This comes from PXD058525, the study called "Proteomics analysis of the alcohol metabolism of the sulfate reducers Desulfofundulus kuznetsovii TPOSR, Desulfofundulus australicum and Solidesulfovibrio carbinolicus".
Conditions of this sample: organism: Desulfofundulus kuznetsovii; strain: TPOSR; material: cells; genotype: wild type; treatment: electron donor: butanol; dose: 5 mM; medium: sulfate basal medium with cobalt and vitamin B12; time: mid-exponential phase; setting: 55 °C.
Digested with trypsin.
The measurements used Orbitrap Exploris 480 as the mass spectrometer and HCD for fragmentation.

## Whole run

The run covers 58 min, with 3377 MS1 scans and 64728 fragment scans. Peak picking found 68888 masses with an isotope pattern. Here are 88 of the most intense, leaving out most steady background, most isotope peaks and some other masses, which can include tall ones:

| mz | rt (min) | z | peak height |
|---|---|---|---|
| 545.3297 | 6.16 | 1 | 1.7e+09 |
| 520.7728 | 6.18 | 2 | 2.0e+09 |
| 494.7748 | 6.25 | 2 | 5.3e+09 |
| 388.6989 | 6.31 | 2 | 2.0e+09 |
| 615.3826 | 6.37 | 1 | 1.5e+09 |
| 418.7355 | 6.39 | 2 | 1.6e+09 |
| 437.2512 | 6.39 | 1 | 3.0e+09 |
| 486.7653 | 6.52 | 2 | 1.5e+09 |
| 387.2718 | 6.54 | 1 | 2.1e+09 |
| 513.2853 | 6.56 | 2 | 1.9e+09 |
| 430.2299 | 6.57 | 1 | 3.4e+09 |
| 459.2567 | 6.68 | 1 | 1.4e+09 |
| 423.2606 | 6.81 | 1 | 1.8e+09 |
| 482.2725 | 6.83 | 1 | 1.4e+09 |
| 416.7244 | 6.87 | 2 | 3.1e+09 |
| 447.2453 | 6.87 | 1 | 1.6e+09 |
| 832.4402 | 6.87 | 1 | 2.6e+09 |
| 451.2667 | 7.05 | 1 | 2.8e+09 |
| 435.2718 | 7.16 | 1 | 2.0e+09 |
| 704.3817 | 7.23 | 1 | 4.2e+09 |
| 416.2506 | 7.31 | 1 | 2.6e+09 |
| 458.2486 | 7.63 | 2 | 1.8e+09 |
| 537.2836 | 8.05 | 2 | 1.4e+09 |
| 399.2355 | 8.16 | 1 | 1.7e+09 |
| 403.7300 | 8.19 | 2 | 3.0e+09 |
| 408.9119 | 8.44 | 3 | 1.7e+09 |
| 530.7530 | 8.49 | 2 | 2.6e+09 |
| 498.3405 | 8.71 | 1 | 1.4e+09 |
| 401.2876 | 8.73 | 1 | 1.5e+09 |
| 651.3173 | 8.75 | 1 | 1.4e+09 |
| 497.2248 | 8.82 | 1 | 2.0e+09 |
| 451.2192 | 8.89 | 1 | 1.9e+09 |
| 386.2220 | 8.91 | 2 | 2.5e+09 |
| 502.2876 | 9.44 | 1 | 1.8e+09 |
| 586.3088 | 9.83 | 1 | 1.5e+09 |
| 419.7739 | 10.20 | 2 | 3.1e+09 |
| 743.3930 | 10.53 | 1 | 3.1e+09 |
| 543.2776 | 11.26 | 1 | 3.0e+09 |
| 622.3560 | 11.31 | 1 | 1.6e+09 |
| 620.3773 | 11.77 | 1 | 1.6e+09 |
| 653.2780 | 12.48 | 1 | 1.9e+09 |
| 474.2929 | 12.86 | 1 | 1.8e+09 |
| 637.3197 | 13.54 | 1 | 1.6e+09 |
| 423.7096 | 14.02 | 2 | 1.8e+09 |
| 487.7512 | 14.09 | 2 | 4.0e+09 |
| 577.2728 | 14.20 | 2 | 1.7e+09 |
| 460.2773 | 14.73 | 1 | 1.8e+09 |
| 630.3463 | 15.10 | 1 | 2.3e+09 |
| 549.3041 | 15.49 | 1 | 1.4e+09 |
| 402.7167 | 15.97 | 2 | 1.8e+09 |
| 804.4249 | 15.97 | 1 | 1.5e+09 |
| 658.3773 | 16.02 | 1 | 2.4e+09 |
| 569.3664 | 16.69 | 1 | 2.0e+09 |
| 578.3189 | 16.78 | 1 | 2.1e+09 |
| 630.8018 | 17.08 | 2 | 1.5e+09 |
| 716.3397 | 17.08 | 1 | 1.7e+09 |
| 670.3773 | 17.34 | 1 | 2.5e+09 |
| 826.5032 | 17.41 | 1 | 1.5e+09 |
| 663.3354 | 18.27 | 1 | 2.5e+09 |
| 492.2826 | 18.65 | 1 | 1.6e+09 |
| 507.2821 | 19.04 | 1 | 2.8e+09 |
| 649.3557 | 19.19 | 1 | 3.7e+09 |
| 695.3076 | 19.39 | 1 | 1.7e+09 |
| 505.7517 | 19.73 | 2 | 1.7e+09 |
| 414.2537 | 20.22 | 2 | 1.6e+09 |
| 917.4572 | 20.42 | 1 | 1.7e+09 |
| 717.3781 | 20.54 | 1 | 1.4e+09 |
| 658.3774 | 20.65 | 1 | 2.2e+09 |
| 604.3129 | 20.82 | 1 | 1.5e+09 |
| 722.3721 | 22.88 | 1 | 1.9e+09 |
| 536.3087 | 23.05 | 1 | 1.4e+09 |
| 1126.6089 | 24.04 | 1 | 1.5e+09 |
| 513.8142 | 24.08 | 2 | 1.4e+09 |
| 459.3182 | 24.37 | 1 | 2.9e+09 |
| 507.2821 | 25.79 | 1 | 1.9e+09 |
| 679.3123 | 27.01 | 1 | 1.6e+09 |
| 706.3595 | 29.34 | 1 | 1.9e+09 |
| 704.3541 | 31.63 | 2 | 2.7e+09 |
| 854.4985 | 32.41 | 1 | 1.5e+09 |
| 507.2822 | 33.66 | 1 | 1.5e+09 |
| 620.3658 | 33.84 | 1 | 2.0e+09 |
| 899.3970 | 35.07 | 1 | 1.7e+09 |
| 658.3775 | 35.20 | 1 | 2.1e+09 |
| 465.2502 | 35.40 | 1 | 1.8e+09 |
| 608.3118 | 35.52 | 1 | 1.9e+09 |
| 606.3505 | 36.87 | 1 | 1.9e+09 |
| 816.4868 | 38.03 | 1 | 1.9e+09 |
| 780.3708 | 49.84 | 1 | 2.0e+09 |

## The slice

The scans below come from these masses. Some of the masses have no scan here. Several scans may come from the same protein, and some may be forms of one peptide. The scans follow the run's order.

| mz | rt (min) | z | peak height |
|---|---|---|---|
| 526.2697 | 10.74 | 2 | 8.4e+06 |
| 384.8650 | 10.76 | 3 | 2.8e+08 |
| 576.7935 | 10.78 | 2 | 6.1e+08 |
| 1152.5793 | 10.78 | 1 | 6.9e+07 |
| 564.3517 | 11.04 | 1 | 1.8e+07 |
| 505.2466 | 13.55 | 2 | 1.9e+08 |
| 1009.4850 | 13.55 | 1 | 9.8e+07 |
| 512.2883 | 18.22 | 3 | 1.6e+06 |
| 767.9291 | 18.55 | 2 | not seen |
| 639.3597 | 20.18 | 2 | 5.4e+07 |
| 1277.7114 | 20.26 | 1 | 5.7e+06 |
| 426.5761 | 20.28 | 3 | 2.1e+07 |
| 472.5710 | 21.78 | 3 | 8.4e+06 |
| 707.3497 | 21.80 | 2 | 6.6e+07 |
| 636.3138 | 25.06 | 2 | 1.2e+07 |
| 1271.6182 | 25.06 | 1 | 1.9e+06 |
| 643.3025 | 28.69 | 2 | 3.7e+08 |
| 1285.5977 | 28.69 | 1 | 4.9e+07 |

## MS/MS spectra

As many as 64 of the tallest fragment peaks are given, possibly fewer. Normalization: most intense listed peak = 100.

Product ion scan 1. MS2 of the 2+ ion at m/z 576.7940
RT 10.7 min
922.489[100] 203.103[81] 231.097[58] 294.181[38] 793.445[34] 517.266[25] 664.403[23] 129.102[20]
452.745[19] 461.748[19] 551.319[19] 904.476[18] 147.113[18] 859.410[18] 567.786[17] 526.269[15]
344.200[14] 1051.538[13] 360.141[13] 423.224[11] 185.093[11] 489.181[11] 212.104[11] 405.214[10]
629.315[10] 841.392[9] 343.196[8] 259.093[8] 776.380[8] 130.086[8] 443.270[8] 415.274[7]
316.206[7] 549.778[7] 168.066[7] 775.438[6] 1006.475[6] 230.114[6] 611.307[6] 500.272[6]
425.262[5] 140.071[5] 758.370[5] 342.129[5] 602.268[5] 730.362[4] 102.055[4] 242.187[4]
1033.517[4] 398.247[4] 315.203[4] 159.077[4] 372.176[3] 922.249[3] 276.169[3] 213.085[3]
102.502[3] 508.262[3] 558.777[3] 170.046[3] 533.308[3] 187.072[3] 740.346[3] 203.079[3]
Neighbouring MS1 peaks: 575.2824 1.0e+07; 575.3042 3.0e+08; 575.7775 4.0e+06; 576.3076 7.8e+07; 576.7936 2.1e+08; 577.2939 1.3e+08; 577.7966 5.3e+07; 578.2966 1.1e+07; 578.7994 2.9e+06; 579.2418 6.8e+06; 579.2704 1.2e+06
Fragment matches: 102.055: Imm-E, 129.102: y1-18, 130.086: y1-17, 147.113: y1, 203.103: a2, 213.085: b2-18, 231.097: b2, 242.187: internal LK, 259.093: internal EE, 276.169: y2-18, 294.181: y2, 342.129: b3-18, 360.141: b3, 372.176: internal EEL, 405.214: y3-18, 423.224: y3, 452.745: y7-18^2+, 461.748: y7^2+, 489.181: b4, 500.272: internal EELK, 517.266: y8-18^2+, 526.269: y8^2+, 533.308: y4-18, 551.319: y4, 567.786: p-18^2+, 602.268: b5, 664.403: y5, 730.362: b6, 775.438: y6-18, 793.445: y6, 841.392: b7-18, 859.410: b7, 904.476: y7-18, 922.489: y7, 1006.475: b8, 1033.517: y8-18, 1051.538: y8
Putative peptide: TEEELKEFK
Assignment confidence: 99%
Source protein: Dissimilatory sulfite reductase alpha subunit (SAMN02745219_00872, A0A1M6D9M2, Desulfofundulus thermosubterraneus)

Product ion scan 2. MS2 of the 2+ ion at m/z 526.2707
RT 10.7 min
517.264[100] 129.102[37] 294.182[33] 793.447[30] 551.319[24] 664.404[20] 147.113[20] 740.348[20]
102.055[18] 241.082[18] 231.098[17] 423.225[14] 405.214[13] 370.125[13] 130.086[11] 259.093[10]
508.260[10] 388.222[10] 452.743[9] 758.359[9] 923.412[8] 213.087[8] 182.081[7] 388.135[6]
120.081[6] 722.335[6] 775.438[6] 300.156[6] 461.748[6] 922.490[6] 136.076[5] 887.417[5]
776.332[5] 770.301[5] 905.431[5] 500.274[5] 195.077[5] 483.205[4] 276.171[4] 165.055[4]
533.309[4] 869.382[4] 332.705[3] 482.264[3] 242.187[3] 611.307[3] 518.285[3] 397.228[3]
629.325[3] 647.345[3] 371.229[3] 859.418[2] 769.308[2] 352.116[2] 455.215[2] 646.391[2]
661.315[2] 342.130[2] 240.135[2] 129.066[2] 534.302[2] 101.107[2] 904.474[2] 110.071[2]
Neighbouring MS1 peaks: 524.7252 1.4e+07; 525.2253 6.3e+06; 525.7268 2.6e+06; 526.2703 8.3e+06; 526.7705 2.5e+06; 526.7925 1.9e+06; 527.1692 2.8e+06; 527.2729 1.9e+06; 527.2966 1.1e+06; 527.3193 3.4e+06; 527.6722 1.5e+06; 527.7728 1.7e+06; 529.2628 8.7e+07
Against scan 1, this peptide measures about 101.05 Da lighter. The peaks in common include that scan's y1, y2, y3, y4, y5, y6, y7 and y7^2+. Shifted by that mass: scan 1's b3 to 259.093 (b2 here), b4 to 388.135 (b3 here), b7 to 758.359 (b6 here), b8 to 905.431 (b7 here).
Fragment matches: 101.107: Imm-K, 102.055: a1, 120.081: Imm-F, 129.102: y1-18, 130.086: y1-17, 147.113: y1, 231.098: a2, 241.082: b2-18, 242.187: internal LK, 259.093: b2, 276.171: y2-18, 294.182: y2, 332.705: y5^2+, 370.125: b3-18, 371.229: internal ELK, 388.135: b3, 388.222: y6-18^2+, 397.228: y6^2+, 405.214: y3-18, 423.225: y3, 452.743: y7-18^2+, 461.748: y7^2+, 483.205: b4-18, 500.274: internal EELK, 517.264: p-18^2+, 533.309: y4-18, 551.319: y4, 611.307: b5-18, 646.391: y5-18, 664.404: y5, 740.348: b6-18, 758.359: b6, 775.438: y6-18, 793.447: y6, 887.417: b7-18, 904.474: y7-18, 905.431: b7, 922.490: y7
Putative peptide: EEELKEFK
Assignment confidence: 99%
Source protein: Dissimilatory sulfite reductase alpha subunit (SAMN02745219_00872, A0A1M6D9M2, Desulfofundulus thermosubterraneus)

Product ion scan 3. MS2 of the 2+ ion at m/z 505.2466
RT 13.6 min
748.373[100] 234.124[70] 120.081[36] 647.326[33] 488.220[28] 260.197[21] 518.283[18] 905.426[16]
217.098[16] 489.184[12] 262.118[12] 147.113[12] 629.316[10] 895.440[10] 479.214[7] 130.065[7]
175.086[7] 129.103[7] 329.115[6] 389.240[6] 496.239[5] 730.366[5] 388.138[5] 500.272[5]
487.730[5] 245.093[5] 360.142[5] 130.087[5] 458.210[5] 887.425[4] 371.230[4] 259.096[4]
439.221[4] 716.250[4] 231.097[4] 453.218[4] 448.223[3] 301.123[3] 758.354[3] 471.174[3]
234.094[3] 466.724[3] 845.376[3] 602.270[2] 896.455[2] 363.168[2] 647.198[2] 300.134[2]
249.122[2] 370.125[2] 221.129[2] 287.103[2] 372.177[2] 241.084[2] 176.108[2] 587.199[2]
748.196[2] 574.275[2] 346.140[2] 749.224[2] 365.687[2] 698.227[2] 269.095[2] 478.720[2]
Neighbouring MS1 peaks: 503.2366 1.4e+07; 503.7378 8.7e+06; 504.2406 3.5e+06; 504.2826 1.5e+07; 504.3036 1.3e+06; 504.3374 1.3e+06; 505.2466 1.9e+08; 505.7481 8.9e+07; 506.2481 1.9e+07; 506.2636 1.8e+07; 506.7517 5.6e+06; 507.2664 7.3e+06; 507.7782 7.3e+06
Fragment matches: 120.081: Imm-F, 129.103: y1-18, 130.087: y1-17, 147.113: y1, 221.129: internal FT-28, 231.097: internal TE, 234.124: a2, 245.093: b2-17, 249.122: internal FT, 260.197: y2, 262.118: b2, 346.140: b3-17, 360.142: internal TEE, 363.168: b3, 365.687: y6-18^2+, 370.125: internal EEE-18, 371.230: y3-18, 372.177: internal EEL, 388.138: internal EEE, 389.240: y3, 439.221: y7-18^2+, 448.223: y7^2+, 489.184: internal TEEE, 496.239: p-18^2+, 500.272: y4-18, 518.283: y4, 629.316: y5-18, 647.326: y5, 730.366: y6-18, 748.373: y6, 845.376: b7-18, 895.440: y7
Putative peptide: NFTEEELK
Assignment confidence: 99%
Source protein: Dissimilatory sulfite reductase alpha subunit (SAMN02745219_00872, A0A1M6D9M2, Desulfofundulus thermosubterraneus)

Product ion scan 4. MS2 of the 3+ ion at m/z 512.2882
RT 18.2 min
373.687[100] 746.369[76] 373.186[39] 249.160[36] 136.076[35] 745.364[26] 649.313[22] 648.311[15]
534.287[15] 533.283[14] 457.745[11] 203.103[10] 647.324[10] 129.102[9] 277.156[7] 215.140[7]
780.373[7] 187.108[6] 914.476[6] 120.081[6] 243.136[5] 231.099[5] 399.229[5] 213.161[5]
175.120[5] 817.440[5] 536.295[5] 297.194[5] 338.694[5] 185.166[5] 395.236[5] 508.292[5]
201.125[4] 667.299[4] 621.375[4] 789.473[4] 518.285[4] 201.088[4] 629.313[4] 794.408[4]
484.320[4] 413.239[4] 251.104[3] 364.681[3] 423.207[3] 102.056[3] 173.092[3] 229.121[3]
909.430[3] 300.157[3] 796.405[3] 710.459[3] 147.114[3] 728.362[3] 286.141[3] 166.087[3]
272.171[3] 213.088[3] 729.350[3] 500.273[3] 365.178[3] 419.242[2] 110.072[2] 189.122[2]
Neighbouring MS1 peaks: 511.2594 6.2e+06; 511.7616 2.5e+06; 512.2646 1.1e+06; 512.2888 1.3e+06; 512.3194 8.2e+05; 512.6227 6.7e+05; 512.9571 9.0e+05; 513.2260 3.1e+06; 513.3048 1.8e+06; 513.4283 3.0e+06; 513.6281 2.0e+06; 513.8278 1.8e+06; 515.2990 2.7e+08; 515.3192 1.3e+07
Fragment matches: 102.056: Imm-E, 110.072: Imm-H, 129.102: y1-18, 147.114: y1, 395.236: b7^2+, 457.745: y8^2+, 500.273: y4-18, 508.292: b4, 518.285: y4, 621.375: b5, 629.313: y5-18, 647.324: y5, 789.473: b7, 817.440: y7, 914.476: y8
Putative peptide: IKHEIPAVEELEK
Assignment confidence: 90%
Source protein: Dissimilatory sulfite reductase alpha subunit (SAMN02745219_00872, A0A1M6D9M2, Desulfofundulus thermosubterraneus)

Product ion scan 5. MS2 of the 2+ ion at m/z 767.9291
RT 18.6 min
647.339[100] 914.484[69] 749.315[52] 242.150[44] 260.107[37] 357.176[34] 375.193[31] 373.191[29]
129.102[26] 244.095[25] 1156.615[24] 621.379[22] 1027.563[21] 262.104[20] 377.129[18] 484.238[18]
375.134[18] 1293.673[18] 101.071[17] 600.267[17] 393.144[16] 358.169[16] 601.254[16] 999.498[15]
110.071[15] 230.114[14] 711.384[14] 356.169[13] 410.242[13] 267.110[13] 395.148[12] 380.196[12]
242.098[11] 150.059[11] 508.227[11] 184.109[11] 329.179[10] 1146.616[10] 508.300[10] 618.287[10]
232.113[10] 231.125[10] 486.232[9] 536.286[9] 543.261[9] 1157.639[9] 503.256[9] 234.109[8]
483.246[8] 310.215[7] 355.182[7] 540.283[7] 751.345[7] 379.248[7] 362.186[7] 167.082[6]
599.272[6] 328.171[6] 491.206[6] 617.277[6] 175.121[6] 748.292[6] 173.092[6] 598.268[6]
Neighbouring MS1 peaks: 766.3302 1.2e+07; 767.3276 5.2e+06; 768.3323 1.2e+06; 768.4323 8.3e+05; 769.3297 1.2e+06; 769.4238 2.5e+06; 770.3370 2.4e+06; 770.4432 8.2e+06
Fragment matches: 110.071: Imm-H, 129.102: y1-18, 362.186: internal HEI-18, 379.248: b3, 380.196: internal HEI, 621.379: b5, 647.339: y11^2+, 711.384: y12^2+, 914.484: y8, 1027.563: y9, 1146.616: b10, 1156.615: y10, 1293.673: y11
Putative peptide: IKHEIPAVEELEK
Assignment confidence: 99%
Source protein: Dissimilatory sulfite reductase alpha subunit (SAMN02745219_00872, A0A1M6D9M2, Desulfofundulus thermosubterraneus)

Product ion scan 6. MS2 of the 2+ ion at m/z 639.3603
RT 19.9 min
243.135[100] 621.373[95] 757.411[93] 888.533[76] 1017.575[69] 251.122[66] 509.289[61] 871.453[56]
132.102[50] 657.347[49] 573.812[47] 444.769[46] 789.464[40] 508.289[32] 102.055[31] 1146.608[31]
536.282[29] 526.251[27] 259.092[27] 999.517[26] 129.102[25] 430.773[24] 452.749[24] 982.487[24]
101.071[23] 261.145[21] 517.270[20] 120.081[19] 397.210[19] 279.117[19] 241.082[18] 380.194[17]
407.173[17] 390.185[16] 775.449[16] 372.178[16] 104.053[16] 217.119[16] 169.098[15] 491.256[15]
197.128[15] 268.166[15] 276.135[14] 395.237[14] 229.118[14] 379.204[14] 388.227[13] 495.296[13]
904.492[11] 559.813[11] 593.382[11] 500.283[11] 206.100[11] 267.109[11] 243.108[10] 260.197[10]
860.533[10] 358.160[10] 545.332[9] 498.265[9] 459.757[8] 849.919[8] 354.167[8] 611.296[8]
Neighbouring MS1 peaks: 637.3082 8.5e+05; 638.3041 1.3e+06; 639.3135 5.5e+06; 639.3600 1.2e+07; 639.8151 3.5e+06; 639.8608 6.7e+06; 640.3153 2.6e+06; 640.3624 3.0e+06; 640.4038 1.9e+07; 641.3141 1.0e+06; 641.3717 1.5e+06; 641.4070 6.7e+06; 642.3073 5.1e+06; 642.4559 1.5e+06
Against scan 4, the neutral mass is about 257.14 Da lighter. Recurring here: scan 4's b4, b5, b7 and b7^2+. Moved by the same mass: that scan's y4 to 261.145 (y2 here), y5 to 390.185 (y3 here), y8 to 657.347 (y6 here).
Fragment matches: 102.055: Imm-E, 132.102: y1, 169.098: internal PA, 229.118: internal VE, 241.082: internal EE-18, 243.135: y2-18, 259.092: internal EE, 261.145: y2, 267.109: internal HE, 268.166: internal PAV, 358.160: internal VEE, 372.178: y3-18, 380.194: internal HEI, 390.185: y3, 395.237: b7^2+, 397.210: internal PAVE, 444.769: b8^2+, 500.283: b9-18^2+, 508.289: b4, 509.289: b9^2+, 526.251: internal PAVEE, 573.812: b10^2+, 593.382: a5, 621.373: b5, 657.347: y6, 789.464: b7, 860.533: a8, 888.533: b8, 1017.575: b9, 1146.608: b10
Putative peptide: IKHEIPAVEEL
Assignment confidence: 99%
Source protein: Dissimilatory sulfite reductase alpha subunit (SAMN02745219_00872, A0A1M6D9M2, Desulfofundulus thermosubterraneus)

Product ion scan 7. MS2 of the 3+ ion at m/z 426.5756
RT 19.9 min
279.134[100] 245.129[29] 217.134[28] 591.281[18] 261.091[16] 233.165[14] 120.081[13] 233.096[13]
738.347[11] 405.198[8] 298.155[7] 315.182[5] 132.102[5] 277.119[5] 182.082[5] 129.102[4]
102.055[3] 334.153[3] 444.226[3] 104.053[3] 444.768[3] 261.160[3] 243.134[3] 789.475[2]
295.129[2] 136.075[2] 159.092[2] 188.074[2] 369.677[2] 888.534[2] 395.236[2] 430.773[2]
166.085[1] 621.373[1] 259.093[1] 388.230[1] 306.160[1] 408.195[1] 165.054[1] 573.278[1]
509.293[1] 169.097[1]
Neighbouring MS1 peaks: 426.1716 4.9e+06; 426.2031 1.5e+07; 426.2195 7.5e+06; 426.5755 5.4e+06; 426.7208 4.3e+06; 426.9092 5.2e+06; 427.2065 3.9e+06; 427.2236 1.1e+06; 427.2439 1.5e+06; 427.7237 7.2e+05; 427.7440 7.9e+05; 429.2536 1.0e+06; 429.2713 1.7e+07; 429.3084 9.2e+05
The same neutral mass as scan 6, at another charge and at about the same time. Recurring here: scan 6's b5, b7^2+, b8, b8^2+, b9^2+ and y1.
Fragment matches: 102.055: Imm-E, 132.102: y1, 243.134: y2-18, 395.236: b7^2+, 444.768: b8^2+, 509.293: b9^2+, 621.373: b5, 888.534: b8
Putative peptide: IKHEIPAVEEL
Assignment confidence: 90%
Source protein: Dissimilatory sulfite reductase alpha subunit (SAMN02745219_00872, A0A1M6D9M2, Desulfofundulus thermosubterraneus)

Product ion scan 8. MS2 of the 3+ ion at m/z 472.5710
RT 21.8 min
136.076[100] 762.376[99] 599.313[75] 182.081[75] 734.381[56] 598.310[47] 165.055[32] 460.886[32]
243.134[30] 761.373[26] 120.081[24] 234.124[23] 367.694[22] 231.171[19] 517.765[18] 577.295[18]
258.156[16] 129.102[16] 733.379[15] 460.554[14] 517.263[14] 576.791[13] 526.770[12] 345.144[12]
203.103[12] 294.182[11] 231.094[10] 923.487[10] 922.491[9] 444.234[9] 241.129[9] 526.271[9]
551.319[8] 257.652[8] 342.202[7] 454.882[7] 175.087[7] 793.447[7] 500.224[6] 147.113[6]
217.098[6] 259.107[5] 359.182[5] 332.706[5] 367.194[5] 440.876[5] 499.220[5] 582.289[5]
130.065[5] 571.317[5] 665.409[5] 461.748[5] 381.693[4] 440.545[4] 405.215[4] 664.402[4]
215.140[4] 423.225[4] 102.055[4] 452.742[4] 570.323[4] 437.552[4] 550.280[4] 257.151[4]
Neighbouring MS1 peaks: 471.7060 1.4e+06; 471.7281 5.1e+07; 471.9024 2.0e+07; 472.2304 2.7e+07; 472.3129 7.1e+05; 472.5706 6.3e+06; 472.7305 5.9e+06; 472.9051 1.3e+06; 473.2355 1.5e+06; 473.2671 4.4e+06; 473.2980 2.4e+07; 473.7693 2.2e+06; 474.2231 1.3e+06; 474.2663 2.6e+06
Fragment matches: 102.055: Imm-E, 120.081: Imm-F, 129.102: y1-18, 147.113: y1, 234.124: a2, 294.182: y2, 332.706: y5^2+, 405.215: y3-18, 423.225: y3, 452.742: y7-18^2+, 461.748: y7^2+, 517.263: y8-18^2+, 517.765: y8-18^2+ 13C, 526.271: y8^2+, 526.770: y8^2+ 13C, 551.319: y4, 576.791: y9^2+, 577.295: y9^2+ 13C, 664.402: y5, 665.409: y5 13C, 793.447: y6, 922.491: y7, 923.487: y7 13C
Putative peptide: NFTEEELKEFK via the M+2 peak
Assignment confidence: 99%
Source protein: Dissimilatory sulfite reductase alpha subunit (SAMN02745219_00872, A0A1M6D9M2, Desulfofundulus thermosubterraneus)

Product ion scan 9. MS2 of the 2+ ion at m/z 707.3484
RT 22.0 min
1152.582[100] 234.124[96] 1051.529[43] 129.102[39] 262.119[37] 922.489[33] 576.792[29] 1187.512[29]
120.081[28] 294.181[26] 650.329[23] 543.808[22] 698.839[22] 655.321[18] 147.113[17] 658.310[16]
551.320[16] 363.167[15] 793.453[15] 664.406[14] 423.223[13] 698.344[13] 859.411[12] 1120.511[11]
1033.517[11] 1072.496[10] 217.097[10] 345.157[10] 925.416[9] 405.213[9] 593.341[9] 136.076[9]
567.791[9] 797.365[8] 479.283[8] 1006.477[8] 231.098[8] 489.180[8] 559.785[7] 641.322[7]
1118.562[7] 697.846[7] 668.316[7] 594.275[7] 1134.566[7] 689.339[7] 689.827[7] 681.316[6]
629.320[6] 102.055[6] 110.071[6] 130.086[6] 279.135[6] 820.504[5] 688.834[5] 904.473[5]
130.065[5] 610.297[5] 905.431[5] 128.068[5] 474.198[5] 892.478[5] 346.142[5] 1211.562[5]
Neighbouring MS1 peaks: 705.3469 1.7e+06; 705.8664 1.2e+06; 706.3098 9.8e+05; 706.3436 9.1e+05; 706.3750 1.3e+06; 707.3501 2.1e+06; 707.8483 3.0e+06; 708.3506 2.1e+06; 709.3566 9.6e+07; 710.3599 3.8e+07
Against scan 1, the neutral mass is about 261.11 Da heavier. Recurring here: scan 1's y1, y2, y3, y4, y5, y6, y7 and y8. Shifted by that mass: that scan's b7 to 1120.511 (b9 here).
Fragment matches: 102.055: Imm-E, 120.081: Imm-F, 129.102: y1-18, 130.086: y1-17, 147.113: y1, 231.098: internal TE, 234.124: a2, 262.119: b2, 294.181: y2, 345.157: b3-18, 346.142: b3-17, 363.167: b3, 405.213: y3-18, 423.223: y3, 474.198: b4-18, 489.180: internal TEEE, 551.320: y4, 567.791: y9-18^2+, 576.792: y9^2+, 641.322: y10-18^2+, 650.329: y10^2+, 664.406: y5, 698.344: p-18^2+, 698.839: p-17^2+, 793.453: y6, 904.473: y7-18, 922.489: y7, 1033.517: y8-18, 1051.529: y8, 1120.511: b9, 1134.566: y9-18, 1152.582: y9
Putative peptide: NFTEEELKEFK
Assignment confidence: 99%
Source protein: Dissimilatory sulfite reductase alpha subunit (SAMN02745219_00872, A0A1M6D9M2, Desulfofundulus thermosubterraneus)

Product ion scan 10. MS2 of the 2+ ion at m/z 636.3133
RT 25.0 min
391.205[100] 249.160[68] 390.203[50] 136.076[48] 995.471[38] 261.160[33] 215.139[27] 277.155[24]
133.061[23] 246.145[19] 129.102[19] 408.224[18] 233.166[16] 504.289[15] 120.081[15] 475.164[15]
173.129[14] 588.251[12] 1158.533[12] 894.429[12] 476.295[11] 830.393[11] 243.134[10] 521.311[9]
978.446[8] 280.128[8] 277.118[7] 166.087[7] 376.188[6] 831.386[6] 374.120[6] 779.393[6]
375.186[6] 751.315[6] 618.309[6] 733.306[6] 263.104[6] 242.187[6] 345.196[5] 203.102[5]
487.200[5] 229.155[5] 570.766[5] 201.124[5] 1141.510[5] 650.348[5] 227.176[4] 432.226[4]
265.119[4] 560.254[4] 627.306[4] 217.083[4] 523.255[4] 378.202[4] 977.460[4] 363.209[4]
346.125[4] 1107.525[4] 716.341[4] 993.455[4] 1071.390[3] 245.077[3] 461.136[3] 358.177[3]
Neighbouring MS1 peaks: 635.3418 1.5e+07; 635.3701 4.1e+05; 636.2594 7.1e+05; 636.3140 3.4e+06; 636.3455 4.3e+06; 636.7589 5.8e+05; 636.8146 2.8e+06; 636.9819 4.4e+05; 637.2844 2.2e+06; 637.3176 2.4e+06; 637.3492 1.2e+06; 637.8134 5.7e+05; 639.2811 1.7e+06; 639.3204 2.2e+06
Fragment matches: 120.081: Imm-F, 136.076: Imm-Y, 166.087: y1, 215.139: internal EL-28, 217.083: internal TD, 242.187: internal LK, 243.134: internal EL, 245.077: internal DE, 249.160: a2, 263.104: y2-17, 265.119: internal YT, 277.155: b2, 280.128: y2, 346.125: internal TDE, 374.120: internal DEE, 378.202: b3, 390.203: y6^2+, 408.224: y3, 475.164: internal TDEE, 504.289: y4-17, 521.311: y4, 570.766: y9-18^2+, 627.306: p-18^2+, 650.348: y5, 733.306: b6-18, 751.315: b6, 779.393: y6, 894.429: y7, 977.460: y8-18, 978.446: y8-17, 995.471: y8, 1141.510: y9-17, 1158.533: y9
Putative peptide: IYTDEELKNF
Assignment confidence: 99%
Source protein: Dissimilatory sulfite reductase alpha subunit (SAMN02745219_00872, A0A1M6D9M2, Desulfofundulus thermosubterraneus)

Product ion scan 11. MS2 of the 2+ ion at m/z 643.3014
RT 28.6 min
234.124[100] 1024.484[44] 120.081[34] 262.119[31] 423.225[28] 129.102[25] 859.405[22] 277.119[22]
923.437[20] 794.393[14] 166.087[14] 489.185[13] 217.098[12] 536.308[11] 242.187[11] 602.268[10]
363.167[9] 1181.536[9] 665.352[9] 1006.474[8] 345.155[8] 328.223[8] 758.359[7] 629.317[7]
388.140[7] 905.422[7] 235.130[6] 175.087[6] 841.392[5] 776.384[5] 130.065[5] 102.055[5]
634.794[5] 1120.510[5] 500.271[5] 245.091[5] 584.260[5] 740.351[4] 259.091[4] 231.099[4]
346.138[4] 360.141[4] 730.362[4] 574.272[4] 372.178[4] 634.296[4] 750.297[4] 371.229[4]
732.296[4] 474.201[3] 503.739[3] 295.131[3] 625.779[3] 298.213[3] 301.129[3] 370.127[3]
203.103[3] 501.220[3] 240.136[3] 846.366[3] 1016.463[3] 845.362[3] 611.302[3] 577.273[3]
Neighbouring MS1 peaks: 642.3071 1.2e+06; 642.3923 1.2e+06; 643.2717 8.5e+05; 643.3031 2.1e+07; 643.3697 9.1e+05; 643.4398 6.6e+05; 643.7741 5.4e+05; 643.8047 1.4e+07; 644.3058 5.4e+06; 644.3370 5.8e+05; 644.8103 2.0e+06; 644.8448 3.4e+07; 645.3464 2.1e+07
Relative to scan 9, the neutral mass is about 128.09 Da lighter. Shared peaks include that scan's b2, b3 and b9. Moved by the same mass: that scan's y2 to 166.087 (y1 here), y3 to 295.131 (y2 here), y4 to 423.225 (y3 here), y5 to 536.308 (y4 here), y6 to 665.352 (y5 here).
Fragment matches: 102.055: Imm-E, 120.081: Imm-F, 166.087: y1, 203.103: internal TE-28, 231.099: internal TE, 234.124: a2, 242.187: internal LK, 245.091: b2-17, 259.091: internal EE, 262.119: b2, 277.119: y2-18, 295.131: y2, 345.155: b3-18, 346.138: b3-17, 360.141: internal TEE, 363.167: b3, 371.229: internal ELK, 372.178: internal EEL, 423.225: y3, 474.201: b4-18, 489.185: internal TEEE, 500.271: internal EELK, 501.220: internal EEEL, 503.739: y8-18^2+, 536.308: y4, 577.273: y9-18^2+, 634.296: p-18^2+, 634.794: p-17^2+, 665.352: y5, 750.297: b6, 776.384: y6-18, 794.393: y6, 845.362: b7-18, 846.366: b7-18 13C, 905.422: y7-18, 923.437: y7, 1006.474: y8-18, 1024.484: y8, 1120.510: b9
Putative peptide: NFTEEELKEF
Assignment confidence: 99%
Source protein: Dissimilatory sulfite reductase alpha subunit (SAMN02745219_00872, A0A1M6D9M2, Desulfofundulus thermosubterraneus)

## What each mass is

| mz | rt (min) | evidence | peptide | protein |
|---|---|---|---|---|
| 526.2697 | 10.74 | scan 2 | EEELKEFK | Dissimilatory sulfite reductase alpha subunit (A0A1M6D9M2) |
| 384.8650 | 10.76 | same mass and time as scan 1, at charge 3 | TEEELKEFK | Dissimilatory sulfite reductase alpha subunit (A0A1M6D9M2) |
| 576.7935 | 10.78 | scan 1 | TEEELKEFK | Dissimilatory sulfite reductase alpha subunit (A0A1M6D9M2) |
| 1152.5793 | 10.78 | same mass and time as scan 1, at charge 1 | TEEELKEFK | Dissimilatory sulfite reductase alpha subunit (A0A1M6D9M2) |
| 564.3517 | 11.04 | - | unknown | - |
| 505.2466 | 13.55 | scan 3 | NFTEEELK | Dissimilatory sulfite reductase alpha subunit (A0A1M6D9M2) |
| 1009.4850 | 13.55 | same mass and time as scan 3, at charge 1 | NFTEEELK | Dissimilatory sulfite reductase alpha subunit (A0A1M6D9M2) |
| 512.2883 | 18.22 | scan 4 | IKHEIPAVEELEK | Dissimilatory sulfite reductase alpha subunit (A0A1M6D9M2) |
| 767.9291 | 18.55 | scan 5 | IKHEIPAVEELEK | Dissimilatory sulfite reductase alpha subunit (A0A1M6D9M2) |
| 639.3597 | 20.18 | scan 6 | IKHEIPAVEEL | Dissimilatory sulfite reductase alpha subunit (A0A1M6D9M2) |
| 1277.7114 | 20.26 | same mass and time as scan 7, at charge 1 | IKHEIPAVEEL | Dissimilatory sulfite reductase alpha subunit (A0A1M6D9M2) |
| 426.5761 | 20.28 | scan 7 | IKHEIPAVEEL | Dissimilatory sulfite reductase alpha subunit (A0A1M6D9M2) |
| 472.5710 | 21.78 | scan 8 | NFTEEELKEFK via the M+2 peak | Dissimilatory sulfite reductase alpha subunit (A0A1M6D9M2) |
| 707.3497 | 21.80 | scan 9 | NFTEEELKEFK | Dissimilatory sulfite reductase alpha subunit (A0A1M6D9M2) |
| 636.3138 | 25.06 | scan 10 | IYTDEELKNF | Dissimilatory sulfite reductase alpha subunit (A0A1M6D9M2) |
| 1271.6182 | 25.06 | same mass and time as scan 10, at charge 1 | IYTDEELKNF | Dissimilatory sulfite reductase alpha subunit (A0A1M6D9M2) |
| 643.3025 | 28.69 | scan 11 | NFTEEELKEF | Dissimilatory sulfite reductase alpha subunit (A0A1M6D9M2) |
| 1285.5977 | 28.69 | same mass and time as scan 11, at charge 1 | NFTEEELKEF | Dissimilatory sulfite reductase alpha subunit (A0A1M6D9M2) |

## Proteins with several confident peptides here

- Scans 1, 2, 3, 4, 5, 6, 7, 8, 9, 10 and 11: 8 peptides of Dissimilatory sulfite reductase alpha subunit (SAMN02745219_00872, A0A1M6D9M2, Desulfofundulus thermosubterraneus). These scans cover residues 18-49 of its 471 residues.